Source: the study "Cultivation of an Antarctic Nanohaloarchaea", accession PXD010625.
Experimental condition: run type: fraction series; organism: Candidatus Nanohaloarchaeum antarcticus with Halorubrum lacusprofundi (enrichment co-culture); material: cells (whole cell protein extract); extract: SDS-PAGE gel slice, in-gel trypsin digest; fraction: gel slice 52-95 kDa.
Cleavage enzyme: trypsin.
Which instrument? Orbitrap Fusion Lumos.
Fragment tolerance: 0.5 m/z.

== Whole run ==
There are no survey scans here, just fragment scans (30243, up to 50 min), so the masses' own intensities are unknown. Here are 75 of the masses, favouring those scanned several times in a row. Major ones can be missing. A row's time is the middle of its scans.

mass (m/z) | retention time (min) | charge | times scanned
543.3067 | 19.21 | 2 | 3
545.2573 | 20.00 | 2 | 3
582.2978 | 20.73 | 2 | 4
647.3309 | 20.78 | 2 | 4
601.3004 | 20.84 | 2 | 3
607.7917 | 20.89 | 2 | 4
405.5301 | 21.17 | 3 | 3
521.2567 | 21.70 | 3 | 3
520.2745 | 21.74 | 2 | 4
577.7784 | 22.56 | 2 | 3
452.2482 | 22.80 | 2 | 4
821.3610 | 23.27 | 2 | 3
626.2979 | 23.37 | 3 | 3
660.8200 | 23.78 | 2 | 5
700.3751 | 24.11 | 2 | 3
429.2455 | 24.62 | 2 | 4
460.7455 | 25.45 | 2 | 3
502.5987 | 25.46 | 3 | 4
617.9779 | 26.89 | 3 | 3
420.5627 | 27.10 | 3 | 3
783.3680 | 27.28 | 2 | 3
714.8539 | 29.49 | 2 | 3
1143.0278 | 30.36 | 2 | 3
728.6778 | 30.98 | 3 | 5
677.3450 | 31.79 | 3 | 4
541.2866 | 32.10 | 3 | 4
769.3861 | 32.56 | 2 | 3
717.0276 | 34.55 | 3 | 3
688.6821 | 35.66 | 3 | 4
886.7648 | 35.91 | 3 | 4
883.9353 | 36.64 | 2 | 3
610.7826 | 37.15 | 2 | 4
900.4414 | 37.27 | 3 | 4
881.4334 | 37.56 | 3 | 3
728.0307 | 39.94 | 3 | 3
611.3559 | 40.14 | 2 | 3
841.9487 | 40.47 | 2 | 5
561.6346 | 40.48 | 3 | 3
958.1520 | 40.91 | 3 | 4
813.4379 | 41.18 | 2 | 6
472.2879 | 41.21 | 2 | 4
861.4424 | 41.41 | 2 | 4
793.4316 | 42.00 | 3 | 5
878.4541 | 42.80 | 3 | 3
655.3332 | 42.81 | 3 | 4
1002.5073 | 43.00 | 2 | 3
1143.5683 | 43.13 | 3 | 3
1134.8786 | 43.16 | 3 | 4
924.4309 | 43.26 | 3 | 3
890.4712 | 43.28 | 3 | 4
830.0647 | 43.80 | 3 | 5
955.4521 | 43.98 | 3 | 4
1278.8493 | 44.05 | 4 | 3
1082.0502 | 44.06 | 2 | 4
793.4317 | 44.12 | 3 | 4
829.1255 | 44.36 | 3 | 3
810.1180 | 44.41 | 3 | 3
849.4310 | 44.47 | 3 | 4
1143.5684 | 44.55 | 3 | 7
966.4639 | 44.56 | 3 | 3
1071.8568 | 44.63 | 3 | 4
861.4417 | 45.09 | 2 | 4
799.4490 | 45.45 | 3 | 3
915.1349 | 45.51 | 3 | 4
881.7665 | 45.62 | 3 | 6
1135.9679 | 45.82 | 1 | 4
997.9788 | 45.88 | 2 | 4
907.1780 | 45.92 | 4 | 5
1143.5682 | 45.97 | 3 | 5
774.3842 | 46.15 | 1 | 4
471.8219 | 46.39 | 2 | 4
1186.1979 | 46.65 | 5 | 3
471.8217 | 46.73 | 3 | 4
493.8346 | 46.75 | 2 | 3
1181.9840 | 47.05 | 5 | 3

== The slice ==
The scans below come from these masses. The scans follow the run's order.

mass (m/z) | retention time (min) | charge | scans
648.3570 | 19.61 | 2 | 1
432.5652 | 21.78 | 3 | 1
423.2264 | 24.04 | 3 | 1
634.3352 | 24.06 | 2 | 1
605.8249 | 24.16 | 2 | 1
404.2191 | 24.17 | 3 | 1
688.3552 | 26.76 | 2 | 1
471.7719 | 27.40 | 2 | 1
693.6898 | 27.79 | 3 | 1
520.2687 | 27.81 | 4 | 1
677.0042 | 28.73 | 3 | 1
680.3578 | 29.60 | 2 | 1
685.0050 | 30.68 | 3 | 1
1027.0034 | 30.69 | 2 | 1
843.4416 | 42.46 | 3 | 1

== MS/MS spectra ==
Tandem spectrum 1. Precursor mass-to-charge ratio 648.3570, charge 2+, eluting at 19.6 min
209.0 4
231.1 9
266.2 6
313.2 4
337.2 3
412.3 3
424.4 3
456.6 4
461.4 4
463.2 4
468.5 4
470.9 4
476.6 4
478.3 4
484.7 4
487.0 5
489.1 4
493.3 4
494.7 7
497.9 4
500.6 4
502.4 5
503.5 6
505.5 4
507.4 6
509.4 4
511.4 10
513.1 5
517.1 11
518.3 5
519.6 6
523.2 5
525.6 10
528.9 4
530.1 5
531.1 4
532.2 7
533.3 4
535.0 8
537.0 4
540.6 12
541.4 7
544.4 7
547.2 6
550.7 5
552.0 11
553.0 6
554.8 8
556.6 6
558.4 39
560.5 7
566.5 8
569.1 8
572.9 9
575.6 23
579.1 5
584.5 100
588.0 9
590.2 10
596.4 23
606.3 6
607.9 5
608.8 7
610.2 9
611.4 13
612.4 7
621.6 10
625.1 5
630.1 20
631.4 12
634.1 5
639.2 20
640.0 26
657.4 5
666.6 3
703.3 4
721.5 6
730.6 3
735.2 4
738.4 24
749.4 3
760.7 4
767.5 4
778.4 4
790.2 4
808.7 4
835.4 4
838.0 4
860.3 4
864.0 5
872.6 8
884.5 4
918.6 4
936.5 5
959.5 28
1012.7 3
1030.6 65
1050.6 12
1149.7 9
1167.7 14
Interpretation: KHASSQVPTNVK (confident)
Fragment matches:
266.2: b2+
337.2: b3+
424.4: b4+
461.4: y4+
493.3: b5-H2O+
511.4: b5+
558.4: y5+
575.6: b11++ or y11-H2O++
584.5: y11++
611.4: a6+
657.4: y6+
738.4: b7+
767.5: y7-H2O+
835.4: b8+
872.6: y8+
918.6: b9-H2O+
936.5: b9+
959.5: y9+
1012.7: y10-H2O+
1030.6: y10+
1050.6: b10+
1149.7: b11+
1167.7: y11+

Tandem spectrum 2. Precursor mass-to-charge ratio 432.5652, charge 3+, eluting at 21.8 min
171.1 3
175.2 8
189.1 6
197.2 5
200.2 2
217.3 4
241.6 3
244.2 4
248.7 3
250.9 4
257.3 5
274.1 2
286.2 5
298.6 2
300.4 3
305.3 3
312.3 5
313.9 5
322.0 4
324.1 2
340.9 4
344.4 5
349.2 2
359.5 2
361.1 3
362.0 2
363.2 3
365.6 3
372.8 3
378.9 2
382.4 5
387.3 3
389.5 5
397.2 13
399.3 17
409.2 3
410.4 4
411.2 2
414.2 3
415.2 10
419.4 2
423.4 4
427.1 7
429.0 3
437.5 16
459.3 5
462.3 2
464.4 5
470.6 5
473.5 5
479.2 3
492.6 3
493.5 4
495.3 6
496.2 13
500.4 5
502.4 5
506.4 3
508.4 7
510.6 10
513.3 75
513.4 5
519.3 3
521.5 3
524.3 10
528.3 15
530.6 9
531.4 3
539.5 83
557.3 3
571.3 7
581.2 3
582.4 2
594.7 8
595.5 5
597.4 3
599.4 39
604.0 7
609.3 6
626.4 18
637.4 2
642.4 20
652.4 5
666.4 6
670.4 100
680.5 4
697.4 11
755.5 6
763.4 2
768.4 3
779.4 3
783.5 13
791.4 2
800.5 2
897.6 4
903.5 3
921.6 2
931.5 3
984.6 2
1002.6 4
Interpretation: EREIAAINSHR (confident)
Fragment matches:
175.2: y1+
286.2: b2+
312.3: y2+
397.2: b3-H2O+
399.3: y3+
415.2: b3+
495.3: y4-H2O+
496.2: y4-NH3+
513.3: y4+
528.3: b4+
599.4: b5+
626.4: y5+
642.4: a6+
670.4: b6+
697.4: y6+
768.4: y7+
783.5: b7+
897.6: b8+
984.6: b9+

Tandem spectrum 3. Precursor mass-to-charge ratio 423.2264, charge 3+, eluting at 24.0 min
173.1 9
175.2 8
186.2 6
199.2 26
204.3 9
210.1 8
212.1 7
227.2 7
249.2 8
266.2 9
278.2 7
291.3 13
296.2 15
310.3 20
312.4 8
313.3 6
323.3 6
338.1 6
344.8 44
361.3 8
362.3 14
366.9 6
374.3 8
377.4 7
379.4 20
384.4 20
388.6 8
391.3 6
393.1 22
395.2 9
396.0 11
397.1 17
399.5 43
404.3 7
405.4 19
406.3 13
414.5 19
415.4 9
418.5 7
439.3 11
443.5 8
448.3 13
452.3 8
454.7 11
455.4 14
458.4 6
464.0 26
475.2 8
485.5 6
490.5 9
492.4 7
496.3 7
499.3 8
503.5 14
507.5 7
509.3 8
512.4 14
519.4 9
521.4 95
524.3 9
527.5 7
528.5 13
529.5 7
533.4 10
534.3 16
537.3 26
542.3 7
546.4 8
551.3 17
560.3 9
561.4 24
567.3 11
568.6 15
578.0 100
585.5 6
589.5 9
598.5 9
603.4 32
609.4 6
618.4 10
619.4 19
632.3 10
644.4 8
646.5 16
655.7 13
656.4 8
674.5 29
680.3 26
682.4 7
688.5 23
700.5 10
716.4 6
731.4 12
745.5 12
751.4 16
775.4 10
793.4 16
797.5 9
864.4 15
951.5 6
Interpretation: LLDEH(+57.02)GAIASGK (probable)
Fragment matches:
186.2: y2-H2O+
199.2: a2+
204.3: y2+
227.2: b2+
291.3: y3+
362.3: y4+
397.1: b7++
399.5: y8++
464.0: y9++
475.2: y5+
521.4: y10++
546.4: y6+
561.4: b11++
578.0: y11++
603.4: y7+
793.4: b7+
797.5: y8+

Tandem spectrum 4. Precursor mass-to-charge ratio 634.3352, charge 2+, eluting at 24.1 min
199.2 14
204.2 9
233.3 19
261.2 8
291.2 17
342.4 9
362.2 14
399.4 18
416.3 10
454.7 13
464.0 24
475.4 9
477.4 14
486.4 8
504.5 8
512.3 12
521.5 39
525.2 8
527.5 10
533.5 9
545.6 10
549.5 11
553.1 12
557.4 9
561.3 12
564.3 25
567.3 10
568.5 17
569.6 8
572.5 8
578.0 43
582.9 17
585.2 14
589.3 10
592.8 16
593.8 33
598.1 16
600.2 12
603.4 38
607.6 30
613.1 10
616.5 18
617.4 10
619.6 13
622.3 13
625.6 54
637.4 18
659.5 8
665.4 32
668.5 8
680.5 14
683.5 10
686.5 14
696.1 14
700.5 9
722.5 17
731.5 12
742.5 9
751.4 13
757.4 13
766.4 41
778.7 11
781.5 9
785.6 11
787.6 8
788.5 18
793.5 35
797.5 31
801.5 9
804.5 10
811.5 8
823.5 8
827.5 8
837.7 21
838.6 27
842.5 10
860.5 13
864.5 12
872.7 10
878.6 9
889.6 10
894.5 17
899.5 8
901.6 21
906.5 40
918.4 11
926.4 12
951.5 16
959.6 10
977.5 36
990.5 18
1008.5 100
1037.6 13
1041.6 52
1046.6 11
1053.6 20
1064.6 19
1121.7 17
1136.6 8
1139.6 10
The same neutral mass as scan 3, in a different charge state and at about the same time. Shared peaks include that scan's y4+, y5+, y7+, y8+, y8++, y9++, y10++ and y11++.
Interpretation: LLDEH(+57.02)GAIASGK (likely)
Fragment matches:
199.2: a2+
204.2: y2+
291.2: y3+
342.4: b3+
362.2: y4+
399.4: y8++
464.0: y9++
475.4: y5+
521.5: y10++
578.0: y11++
603.4: y7+
625.6: precursor-H2O++
637.4: a5+
665.4: b5+
793.5: b7+
797.5: y8+
906.5: b8+
959.6: b9-H2O+
977.5: b9+
1041.6: y10+
1046.6: b10-H2O+
1064.6: b10+
1121.7: b11+
1136.6: y11-H2O+

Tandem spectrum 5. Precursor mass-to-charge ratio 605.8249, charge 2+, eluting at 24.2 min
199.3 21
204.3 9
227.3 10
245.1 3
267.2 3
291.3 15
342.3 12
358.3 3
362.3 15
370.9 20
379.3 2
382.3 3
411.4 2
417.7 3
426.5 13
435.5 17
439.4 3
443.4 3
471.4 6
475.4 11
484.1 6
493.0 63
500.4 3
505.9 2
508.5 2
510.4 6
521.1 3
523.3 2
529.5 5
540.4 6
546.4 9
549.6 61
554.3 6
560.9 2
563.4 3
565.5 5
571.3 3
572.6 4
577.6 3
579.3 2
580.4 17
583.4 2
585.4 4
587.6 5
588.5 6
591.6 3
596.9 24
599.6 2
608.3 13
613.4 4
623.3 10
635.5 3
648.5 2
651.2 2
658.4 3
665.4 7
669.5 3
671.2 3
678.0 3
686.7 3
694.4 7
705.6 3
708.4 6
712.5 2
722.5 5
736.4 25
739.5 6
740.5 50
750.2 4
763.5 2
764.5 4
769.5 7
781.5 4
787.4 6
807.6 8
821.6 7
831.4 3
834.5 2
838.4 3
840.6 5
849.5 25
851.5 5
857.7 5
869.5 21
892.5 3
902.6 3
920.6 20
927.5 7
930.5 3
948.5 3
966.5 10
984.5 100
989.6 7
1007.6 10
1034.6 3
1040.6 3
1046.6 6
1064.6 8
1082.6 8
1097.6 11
Relative to scan 3, the neutral mass is about 57.02 Da lighter. The peaks in common include that scan's b2+, y2+, y3+, y4+, y5+ and y6+. Shifted by that mass, divided by the ion's charge: that scan's b7+ to 736.4, y8+ to 740.5, y8++ to 370.9, y9++ to 435.5, y10++ to 493.0.
Interpretation: LLDEHGAIASGK (confident)
Fragment matches:
199.3: a2+
204.3: y2+
227.3: b2+
291.3: y3+
342.3: b3+
362.3: y4+
370.9: y8++
426.5: y9-H2O++
435.5: y9++
443.4: a4+
471.4: b4+
475.4: y5+
493.0: y10++
546.4: y6+
549.6: y11++
580.4: a5+
585.4: y7-H2O+
596.9: precursor-H2O++
608.3: b5+
665.4: b6+
722.5: y8-H2O+
736.4: b7+
740.5: y8+
831.4: b8-H2O+
849.5: b8+
851.5: y9-H2O+
869.5: y9+
902.6: b9-H2O+
920.6: b9+
966.5: y10-H2O+
984.5: y10+
989.6: b10-H2O+
1007.6: b10+
1046.6: b11-H2O+
1064.6: b11+
1097.6: y11+

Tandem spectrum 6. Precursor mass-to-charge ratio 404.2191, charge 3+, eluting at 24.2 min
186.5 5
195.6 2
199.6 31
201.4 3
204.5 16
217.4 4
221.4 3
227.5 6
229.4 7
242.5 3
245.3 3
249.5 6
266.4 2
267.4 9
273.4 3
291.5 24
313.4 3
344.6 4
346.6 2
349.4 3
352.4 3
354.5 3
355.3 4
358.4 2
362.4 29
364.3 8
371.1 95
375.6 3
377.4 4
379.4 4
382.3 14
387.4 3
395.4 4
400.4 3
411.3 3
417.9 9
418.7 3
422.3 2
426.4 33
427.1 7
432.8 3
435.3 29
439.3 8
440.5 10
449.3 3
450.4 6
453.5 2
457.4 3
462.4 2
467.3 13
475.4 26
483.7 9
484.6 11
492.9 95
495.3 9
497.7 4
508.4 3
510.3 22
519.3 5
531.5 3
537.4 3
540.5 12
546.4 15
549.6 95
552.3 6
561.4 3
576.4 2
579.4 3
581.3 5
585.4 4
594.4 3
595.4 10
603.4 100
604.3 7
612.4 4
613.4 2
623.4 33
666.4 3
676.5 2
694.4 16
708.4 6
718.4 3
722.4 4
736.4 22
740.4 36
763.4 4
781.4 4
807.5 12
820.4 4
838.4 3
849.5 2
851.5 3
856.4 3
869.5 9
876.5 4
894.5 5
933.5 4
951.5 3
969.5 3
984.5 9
Same neutral mass as scan 5, in a different charge state and at about the same time. Recurring here: that scan's y6+, y8+, y8++, y9+, y9++, y10+, y10++ and y11++.
Interpretation: LLDEHGAIASGK (confident)
Fragment matches:
291.5: y3+
362.4: y4+
371.1: y8++
426.4: y9-H2O++
435.3: y9++
475.4: y5+
492.9: y10++
495.3: b10-H2O++
540.5: y11-H2O++
546.4: y6+
549.6: y11++
603.4: y7+
604.3: y7+ isotope
736.4: b7+
740.4: y8+
849.5: b8+
869.5: y9+
984.5: y10+

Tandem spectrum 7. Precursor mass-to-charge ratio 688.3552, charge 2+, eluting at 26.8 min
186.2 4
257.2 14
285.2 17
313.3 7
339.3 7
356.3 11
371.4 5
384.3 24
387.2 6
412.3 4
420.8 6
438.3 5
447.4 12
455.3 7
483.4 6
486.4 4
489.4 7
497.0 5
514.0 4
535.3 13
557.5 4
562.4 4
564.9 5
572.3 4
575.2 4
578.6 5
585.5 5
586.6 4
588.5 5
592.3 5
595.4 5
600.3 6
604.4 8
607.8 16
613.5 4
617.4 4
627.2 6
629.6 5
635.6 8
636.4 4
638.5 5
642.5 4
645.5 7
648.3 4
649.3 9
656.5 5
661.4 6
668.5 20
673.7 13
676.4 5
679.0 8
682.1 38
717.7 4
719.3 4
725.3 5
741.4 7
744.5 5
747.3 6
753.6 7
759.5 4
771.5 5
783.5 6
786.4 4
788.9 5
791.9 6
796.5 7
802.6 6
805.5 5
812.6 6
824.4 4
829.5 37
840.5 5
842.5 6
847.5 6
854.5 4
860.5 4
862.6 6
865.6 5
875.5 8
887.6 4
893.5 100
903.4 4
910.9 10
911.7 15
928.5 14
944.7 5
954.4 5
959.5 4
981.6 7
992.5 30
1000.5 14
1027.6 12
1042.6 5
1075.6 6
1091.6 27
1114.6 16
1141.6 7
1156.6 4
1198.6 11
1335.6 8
Interpretation: AGGVVVPM(+15.99)NPQYK (confident)
Fragment matches:
186.2: b3+
257.2: a4+
285.2: b4+
356.3: a5+
384.3: b5+
438.3: y3+
447.4: y7++
455.3: a6+
483.4: b6+
535.3: y4+
562.4: b7-H2O+
649.3: y5+
796.5: y6+
824.4: b9-NH3+
893.5: y7+
992.5: y8+
1091.6: y9+

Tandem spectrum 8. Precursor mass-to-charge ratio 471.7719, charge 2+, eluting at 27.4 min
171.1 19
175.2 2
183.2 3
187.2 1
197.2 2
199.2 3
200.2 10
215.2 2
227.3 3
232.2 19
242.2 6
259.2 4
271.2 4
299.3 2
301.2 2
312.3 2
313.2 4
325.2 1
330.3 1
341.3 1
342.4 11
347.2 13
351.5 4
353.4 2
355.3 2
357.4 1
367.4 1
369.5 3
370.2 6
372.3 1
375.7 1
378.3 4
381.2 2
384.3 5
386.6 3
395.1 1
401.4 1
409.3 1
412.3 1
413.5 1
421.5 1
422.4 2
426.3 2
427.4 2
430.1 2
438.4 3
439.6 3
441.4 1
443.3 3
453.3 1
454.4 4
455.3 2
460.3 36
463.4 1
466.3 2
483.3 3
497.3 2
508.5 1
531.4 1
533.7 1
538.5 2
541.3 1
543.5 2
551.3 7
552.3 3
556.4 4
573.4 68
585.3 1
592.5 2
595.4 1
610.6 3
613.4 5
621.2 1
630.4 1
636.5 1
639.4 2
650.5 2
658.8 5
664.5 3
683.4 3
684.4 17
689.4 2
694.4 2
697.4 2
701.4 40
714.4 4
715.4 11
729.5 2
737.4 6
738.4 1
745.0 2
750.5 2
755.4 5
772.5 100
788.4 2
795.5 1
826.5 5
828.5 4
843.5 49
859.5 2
Interpretation: VAAQLLDGR (confident)
Fragment matches:
171.1: b2+
215.2: y2-NH3+
232.2: y2+
242.2: b3+
342.4: y6-H2O++
347.2: y3+
370.2: b4+
443.3: y4-NH3+
460.3: y4+
483.3: b5+
556.4: y5-NH3+
573.4: y5+
684.4: y6-NH3+
694.4: b7-NH3+
701.4: y6+
750.5: b8-H2O+
755.4: y7-NH3+
772.5: y7+
826.5: y8-NH3+
843.5: y8+

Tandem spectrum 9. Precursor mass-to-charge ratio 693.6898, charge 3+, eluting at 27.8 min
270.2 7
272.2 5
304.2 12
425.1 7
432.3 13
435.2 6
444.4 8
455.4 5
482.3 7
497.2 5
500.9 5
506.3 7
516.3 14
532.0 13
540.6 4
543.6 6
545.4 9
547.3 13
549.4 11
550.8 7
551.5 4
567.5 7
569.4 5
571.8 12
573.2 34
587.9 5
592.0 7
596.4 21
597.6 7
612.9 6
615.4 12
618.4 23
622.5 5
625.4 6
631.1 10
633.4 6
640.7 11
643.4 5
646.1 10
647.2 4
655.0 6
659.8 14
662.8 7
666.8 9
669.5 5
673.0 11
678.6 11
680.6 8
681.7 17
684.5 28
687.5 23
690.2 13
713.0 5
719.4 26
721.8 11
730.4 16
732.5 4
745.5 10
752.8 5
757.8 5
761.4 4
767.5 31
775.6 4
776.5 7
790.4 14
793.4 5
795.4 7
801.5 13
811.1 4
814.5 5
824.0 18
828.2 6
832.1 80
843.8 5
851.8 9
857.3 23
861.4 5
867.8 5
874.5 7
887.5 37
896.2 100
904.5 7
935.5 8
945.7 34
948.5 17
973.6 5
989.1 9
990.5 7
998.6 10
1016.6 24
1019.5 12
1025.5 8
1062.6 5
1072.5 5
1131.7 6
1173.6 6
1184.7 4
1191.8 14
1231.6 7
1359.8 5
Interpretation: TSVKEFRVDEPATADSLGR as its M+1 isotope (confident)
Fragment matches:
270.2: b3-H2O+
432.3: y4+
444.4: y9++
532.0: b9++
545.4: b5+
547.3: y5+
596.4: b10++
618.4: y6+
631.1: y17+++
659.8: y18+++
680.6: b12++
687.5: precursor-H2O+++
719.4: y7+
767.5: y14++
790.4: y8+
824.0: b15++
832.1: y15++
887.5: y9+
896.2: y16++
945.7: y17++
989.1: y18++
1016.6: y10+
1062.6: b9+
1131.7: y11+
1173.6: b10-H2O+
1191.8: b10+
1359.8: b12+

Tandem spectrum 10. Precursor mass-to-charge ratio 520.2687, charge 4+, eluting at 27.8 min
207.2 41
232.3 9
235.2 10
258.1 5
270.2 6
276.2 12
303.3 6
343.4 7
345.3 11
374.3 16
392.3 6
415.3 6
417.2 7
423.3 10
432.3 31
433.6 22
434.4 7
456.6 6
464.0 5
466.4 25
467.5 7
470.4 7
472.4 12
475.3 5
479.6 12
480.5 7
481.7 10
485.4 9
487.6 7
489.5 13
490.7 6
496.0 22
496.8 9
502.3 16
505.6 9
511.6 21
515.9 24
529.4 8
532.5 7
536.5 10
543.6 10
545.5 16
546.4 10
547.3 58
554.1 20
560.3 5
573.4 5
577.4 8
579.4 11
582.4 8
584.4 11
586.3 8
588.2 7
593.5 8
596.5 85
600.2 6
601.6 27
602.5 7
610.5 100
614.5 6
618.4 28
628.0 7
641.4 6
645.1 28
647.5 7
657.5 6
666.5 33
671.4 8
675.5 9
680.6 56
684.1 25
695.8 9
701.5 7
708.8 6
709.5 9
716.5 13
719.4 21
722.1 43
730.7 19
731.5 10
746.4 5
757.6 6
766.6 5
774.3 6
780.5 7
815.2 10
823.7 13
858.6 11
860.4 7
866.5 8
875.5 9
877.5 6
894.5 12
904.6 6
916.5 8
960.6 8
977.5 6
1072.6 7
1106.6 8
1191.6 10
Interpretation: TSVKEFRVDEPATADSLGR (probable)
Fragment matches:
232.3: y2+
270.2: b3-H2O+
345.3: y3+
415.3: y4-NH3+
432.3: y4+
515.9: precursor-H2O++++
545.5: b5+
547.3: y5+
596.5: b10++
618.4: y6+
645.1: b11++
671.4: b12-H2O++
680.6: b12++
701.5: y7-H2O+
719.4: y7+
722.1: b13-H2O++
766.6: b14++
815.2: b15-H2O++
858.6: b16-H2O++
1191.6: b10+

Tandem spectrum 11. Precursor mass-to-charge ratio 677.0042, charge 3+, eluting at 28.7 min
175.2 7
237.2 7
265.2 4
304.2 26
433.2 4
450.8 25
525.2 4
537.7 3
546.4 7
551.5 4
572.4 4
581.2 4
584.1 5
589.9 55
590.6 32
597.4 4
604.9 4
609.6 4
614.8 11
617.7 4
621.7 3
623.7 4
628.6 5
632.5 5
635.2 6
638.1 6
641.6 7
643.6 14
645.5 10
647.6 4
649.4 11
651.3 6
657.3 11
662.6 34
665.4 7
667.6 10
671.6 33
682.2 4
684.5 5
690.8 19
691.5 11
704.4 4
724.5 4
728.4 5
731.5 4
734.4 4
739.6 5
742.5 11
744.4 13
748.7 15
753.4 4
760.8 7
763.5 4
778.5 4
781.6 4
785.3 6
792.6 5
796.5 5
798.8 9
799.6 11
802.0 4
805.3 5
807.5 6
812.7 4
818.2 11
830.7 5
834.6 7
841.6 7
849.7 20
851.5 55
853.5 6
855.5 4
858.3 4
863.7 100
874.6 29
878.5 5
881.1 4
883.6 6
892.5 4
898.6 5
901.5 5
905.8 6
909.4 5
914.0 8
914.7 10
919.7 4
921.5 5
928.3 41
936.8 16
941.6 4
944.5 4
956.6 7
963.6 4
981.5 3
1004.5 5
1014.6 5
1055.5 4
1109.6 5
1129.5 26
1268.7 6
Interpretation: TYLRDSDYDRVVLEER (confident)
Fragment matches:
175.2: y1+
237.2: a2+
265.2: b2+
304.2: y2+
433.2: y3+
450.8: y7++
546.4: y4+
589.9: y9++
643.6: b10++ or y15+++
645.5: y5+
647.6: y10++
649.4: b5+
690.8: y11++
742.5: b12++
744.4: y6+
748.7: y12++
798.8: b13++
851.5: b7+
863.7: b14++
928.3: b15++
1014.6: b8+
1129.5: b9+

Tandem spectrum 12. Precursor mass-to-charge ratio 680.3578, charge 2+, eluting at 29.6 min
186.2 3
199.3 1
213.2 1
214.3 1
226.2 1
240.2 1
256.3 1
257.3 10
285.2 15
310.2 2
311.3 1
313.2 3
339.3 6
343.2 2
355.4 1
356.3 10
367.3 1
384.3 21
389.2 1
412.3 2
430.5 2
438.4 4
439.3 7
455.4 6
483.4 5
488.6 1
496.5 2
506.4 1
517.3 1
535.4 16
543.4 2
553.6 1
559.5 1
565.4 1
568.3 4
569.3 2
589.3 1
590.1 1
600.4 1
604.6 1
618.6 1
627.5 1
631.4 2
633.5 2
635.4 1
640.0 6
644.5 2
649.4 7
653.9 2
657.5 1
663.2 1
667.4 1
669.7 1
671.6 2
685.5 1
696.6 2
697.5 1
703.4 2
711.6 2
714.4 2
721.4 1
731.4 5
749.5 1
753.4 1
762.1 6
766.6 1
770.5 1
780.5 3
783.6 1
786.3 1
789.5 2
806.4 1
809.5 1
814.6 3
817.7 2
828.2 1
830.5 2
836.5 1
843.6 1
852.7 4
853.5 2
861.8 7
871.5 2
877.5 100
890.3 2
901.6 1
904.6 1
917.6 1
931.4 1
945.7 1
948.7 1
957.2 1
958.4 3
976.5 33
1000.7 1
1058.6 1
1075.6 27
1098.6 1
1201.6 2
Against scan 7, the neutral mass is about 15.99 Da lighter. Recurring here: that scan's b3+, b4+, b5+, b6+, y3+, y4+ and y5+. Moved by the same mass, divided by the ion's charge: scan 7's y6+ to 780.5, y7+ to 877.5, y7++ to 439.3, y8+ to 976.5, y9+ to 1075.6.
Interpretation: AGGVVVPMNPQYK (confident)
Fragment matches:
186.2: b3+
257.3: a4+
285.2: b4+
356.3: a5+
384.3: b5+
438.4: y3+
439.3: y7++
455.4: a6+
483.4: b6+
535.4: y4+
631.4: y5-H2O+
649.4: y5+
671.6: precursor-H2O++
780.5: y6+
877.5: y7+
976.5: y8+
1075.6: y9+

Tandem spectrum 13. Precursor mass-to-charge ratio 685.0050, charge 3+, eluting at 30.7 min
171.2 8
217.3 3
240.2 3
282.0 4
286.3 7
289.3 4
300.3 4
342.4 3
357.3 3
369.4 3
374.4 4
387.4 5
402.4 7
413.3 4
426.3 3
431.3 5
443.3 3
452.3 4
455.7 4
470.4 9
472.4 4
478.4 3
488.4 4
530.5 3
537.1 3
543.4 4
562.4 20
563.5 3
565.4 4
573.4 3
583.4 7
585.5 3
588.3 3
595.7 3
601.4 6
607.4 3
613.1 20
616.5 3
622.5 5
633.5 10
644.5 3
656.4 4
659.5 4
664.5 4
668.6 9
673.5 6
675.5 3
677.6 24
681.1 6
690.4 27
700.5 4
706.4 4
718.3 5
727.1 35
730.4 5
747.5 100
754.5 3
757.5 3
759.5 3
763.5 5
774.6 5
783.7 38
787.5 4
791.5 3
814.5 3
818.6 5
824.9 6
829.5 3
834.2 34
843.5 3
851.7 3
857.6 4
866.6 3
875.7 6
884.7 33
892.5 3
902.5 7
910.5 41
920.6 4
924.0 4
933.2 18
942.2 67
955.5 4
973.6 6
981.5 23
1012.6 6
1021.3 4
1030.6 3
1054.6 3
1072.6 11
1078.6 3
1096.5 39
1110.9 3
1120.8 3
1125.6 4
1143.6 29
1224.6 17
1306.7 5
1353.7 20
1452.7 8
Interpretation: GLDTTLVEKDAYGGAC(+57.02)LNR (confident)
Fragment matches:
171.2: b2+
286.3: b3+
289.3: y2+
387.4: b4+
402.4: y3+
470.4: b9-H2O++ or b5-H2O+
488.4: b5+
562.4: y4+
563.5: y4+ isotope
583.4: b6-H2O+
601.4: b6+
613.1: y11++
633.5: y5+
668.6: y12-H2O++
677.6: y12++
690.4: y6+
700.5: b7+
727.1: y13++
730.4: y7-NH3+
747.5: y7+
783.7: y14++
829.5: b8+
834.2: y15++
884.7: y16++
892.5: y8-H2O+
910.5: y8+
933.2: y17-H2O++
942.2: y17++
981.5: y9+
1054.6: b10-H2O+
1072.6: b10+
1096.5: y10+
1125.6: b11-H2O+
1143.6: b11+
1224.6: y11+
1306.7: b12+
1353.7: y12+
1452.7: y13+

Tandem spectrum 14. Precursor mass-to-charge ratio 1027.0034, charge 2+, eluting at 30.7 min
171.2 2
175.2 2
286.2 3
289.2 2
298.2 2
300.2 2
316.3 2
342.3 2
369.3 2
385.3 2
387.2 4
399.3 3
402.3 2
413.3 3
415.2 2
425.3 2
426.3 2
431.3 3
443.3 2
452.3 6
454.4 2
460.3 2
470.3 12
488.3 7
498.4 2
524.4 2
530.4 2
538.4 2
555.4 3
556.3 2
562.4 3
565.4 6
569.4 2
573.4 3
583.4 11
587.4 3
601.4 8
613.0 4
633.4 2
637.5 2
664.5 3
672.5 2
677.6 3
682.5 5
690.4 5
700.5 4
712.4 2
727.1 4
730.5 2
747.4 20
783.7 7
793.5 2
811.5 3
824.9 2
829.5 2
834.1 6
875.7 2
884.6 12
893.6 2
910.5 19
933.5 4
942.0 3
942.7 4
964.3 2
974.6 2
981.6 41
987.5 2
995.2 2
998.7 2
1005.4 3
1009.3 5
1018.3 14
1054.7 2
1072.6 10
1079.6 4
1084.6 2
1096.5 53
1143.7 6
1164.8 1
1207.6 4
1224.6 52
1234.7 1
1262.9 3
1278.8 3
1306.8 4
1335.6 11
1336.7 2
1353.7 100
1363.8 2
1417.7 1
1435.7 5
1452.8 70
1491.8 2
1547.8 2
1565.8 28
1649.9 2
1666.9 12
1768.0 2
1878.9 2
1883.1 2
The same neutral mass as scan 13, at another charge and at about the same time. Shared peaks include scan 13's y12+, y12++, y13+, y13++, y14++, y15++, y16++ and y17++.
Interpretation: GLDTTLVEKDAYGGAC(+57.02)LNR (confident)
Fragment matches:
171.2: b2+
175.2: y1+
286.2: b3+
289.2: y2+
369.3: b4-H2O+
385.3: y3-NH3+
387.2: b4+
402.3: y3+
470.3: b5-H2O+
488.3: b5+
562.4: y4+
573.4: a6+
583.4: b6-H2O+
601.4: b6+
613.0: y11++
633.4: y5+
677.6: y12++
682.5: b7-H2O+
690.4: y6+
700.5: b7+
727.1: y13++
730.5: y7-NH3+
747.4: y7+
783.7: y14++
811.5: b8-H2O+
829.5: b8+
834.1: y15++
884.6: y16++
910.5: y8+
942.0: y17++
981.6: y9+
1018.3: precursor-H2O++
1054.7: b10-H2O+
1072.6: b10+
1079.6: y10-NH3+
1096.5: y10+
1143.7: b11+
1207.6: y11-NH3+
1224.6: y11+
1278.8: a12+
1306.8: b12+
1335.6: y12-H2O+
1353.7: y12+
1363.8: b13+
1435.7: y13-NH3+
1452.8: y13+
1491.8: b15+
1547.8: y14-H2O+
1565.8: y14+
1666.9: y15+
1768.0: y16+
1878.9: b18+

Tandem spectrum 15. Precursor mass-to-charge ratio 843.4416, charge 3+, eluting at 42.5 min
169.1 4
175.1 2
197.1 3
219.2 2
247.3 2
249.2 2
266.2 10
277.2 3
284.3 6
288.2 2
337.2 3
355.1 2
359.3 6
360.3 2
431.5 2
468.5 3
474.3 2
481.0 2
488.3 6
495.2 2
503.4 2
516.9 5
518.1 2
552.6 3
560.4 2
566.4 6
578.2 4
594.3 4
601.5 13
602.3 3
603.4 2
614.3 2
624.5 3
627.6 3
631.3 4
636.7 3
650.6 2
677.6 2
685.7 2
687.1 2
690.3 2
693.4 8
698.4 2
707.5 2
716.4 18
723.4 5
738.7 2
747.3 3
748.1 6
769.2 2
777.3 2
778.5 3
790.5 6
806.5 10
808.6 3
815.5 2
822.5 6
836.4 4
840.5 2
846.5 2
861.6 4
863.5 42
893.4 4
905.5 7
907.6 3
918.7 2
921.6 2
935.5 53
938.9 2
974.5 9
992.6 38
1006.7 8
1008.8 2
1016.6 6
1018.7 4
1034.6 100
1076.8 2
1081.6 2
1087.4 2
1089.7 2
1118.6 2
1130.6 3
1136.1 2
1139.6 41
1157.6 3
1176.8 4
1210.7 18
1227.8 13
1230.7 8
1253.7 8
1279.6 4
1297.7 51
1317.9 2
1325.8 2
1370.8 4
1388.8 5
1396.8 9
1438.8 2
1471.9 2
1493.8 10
Interpretation: VLVEHDLEVPVSAFEFDLEALR as its M+1 isotope (confident)
Fragment matches:
175.1: y1+
284.3: a3+
288.2: y2+
359.3: y3+
360.3: y3+ isotope
468.5: b8++
488.3: y4+
566.4: b10++
578.2: b5+
601.5: y5+
602.3: y5+ isotope
693.4: b6+
716.4: y6+
778.5: a7+
806.5: b7+
846.5: y7-NH3+
861.6: y15++
863.5: y7+
907.6: a8+
935.5: b8+
974.5: y8-H2O+
992.6: y8+
1006.7: a9+
1016.6: b9-H2O+
1034.6: b9+
1139.6: y9+
1210.7: y10+
1230.7: b11+
1297.7: y11+
1370.8: b13-H2O+
1388.8: b13+
1396.8: y12+
1493.8: y13+

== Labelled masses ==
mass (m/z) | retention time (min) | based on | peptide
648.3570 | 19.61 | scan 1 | KHASSQVPTNVK
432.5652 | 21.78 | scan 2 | EREIAAINSHR
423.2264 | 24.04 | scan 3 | LLDEH(+57.02)GAIASGK
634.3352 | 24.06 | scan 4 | LLDEH(+57.02)GAIASGK (uncertain)
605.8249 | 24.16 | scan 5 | LLDEHGAIASGK
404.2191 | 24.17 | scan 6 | LLDEHGAIASGK
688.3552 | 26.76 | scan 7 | AGGVVVPM(+15.99)NPQYK
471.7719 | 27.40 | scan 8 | VAAQLLDGR
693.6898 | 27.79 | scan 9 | TSVKEFRVDEPATADSLGR as its M+1 isotope
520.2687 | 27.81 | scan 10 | TSVKEFRVDEPATADSLGR
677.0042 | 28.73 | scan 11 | TYLRDSDYDRVVLEER
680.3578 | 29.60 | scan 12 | AGGVVVPMNPQYK
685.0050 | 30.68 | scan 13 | GLDTTLVEKDAYGGAC(+57.02)LNR
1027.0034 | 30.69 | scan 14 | GLDTTLVEKDAYGGAC(+57.02)LNR
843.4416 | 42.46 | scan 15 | VLVEHDLEVPVSAFEFDLEALR as its M+1 isotope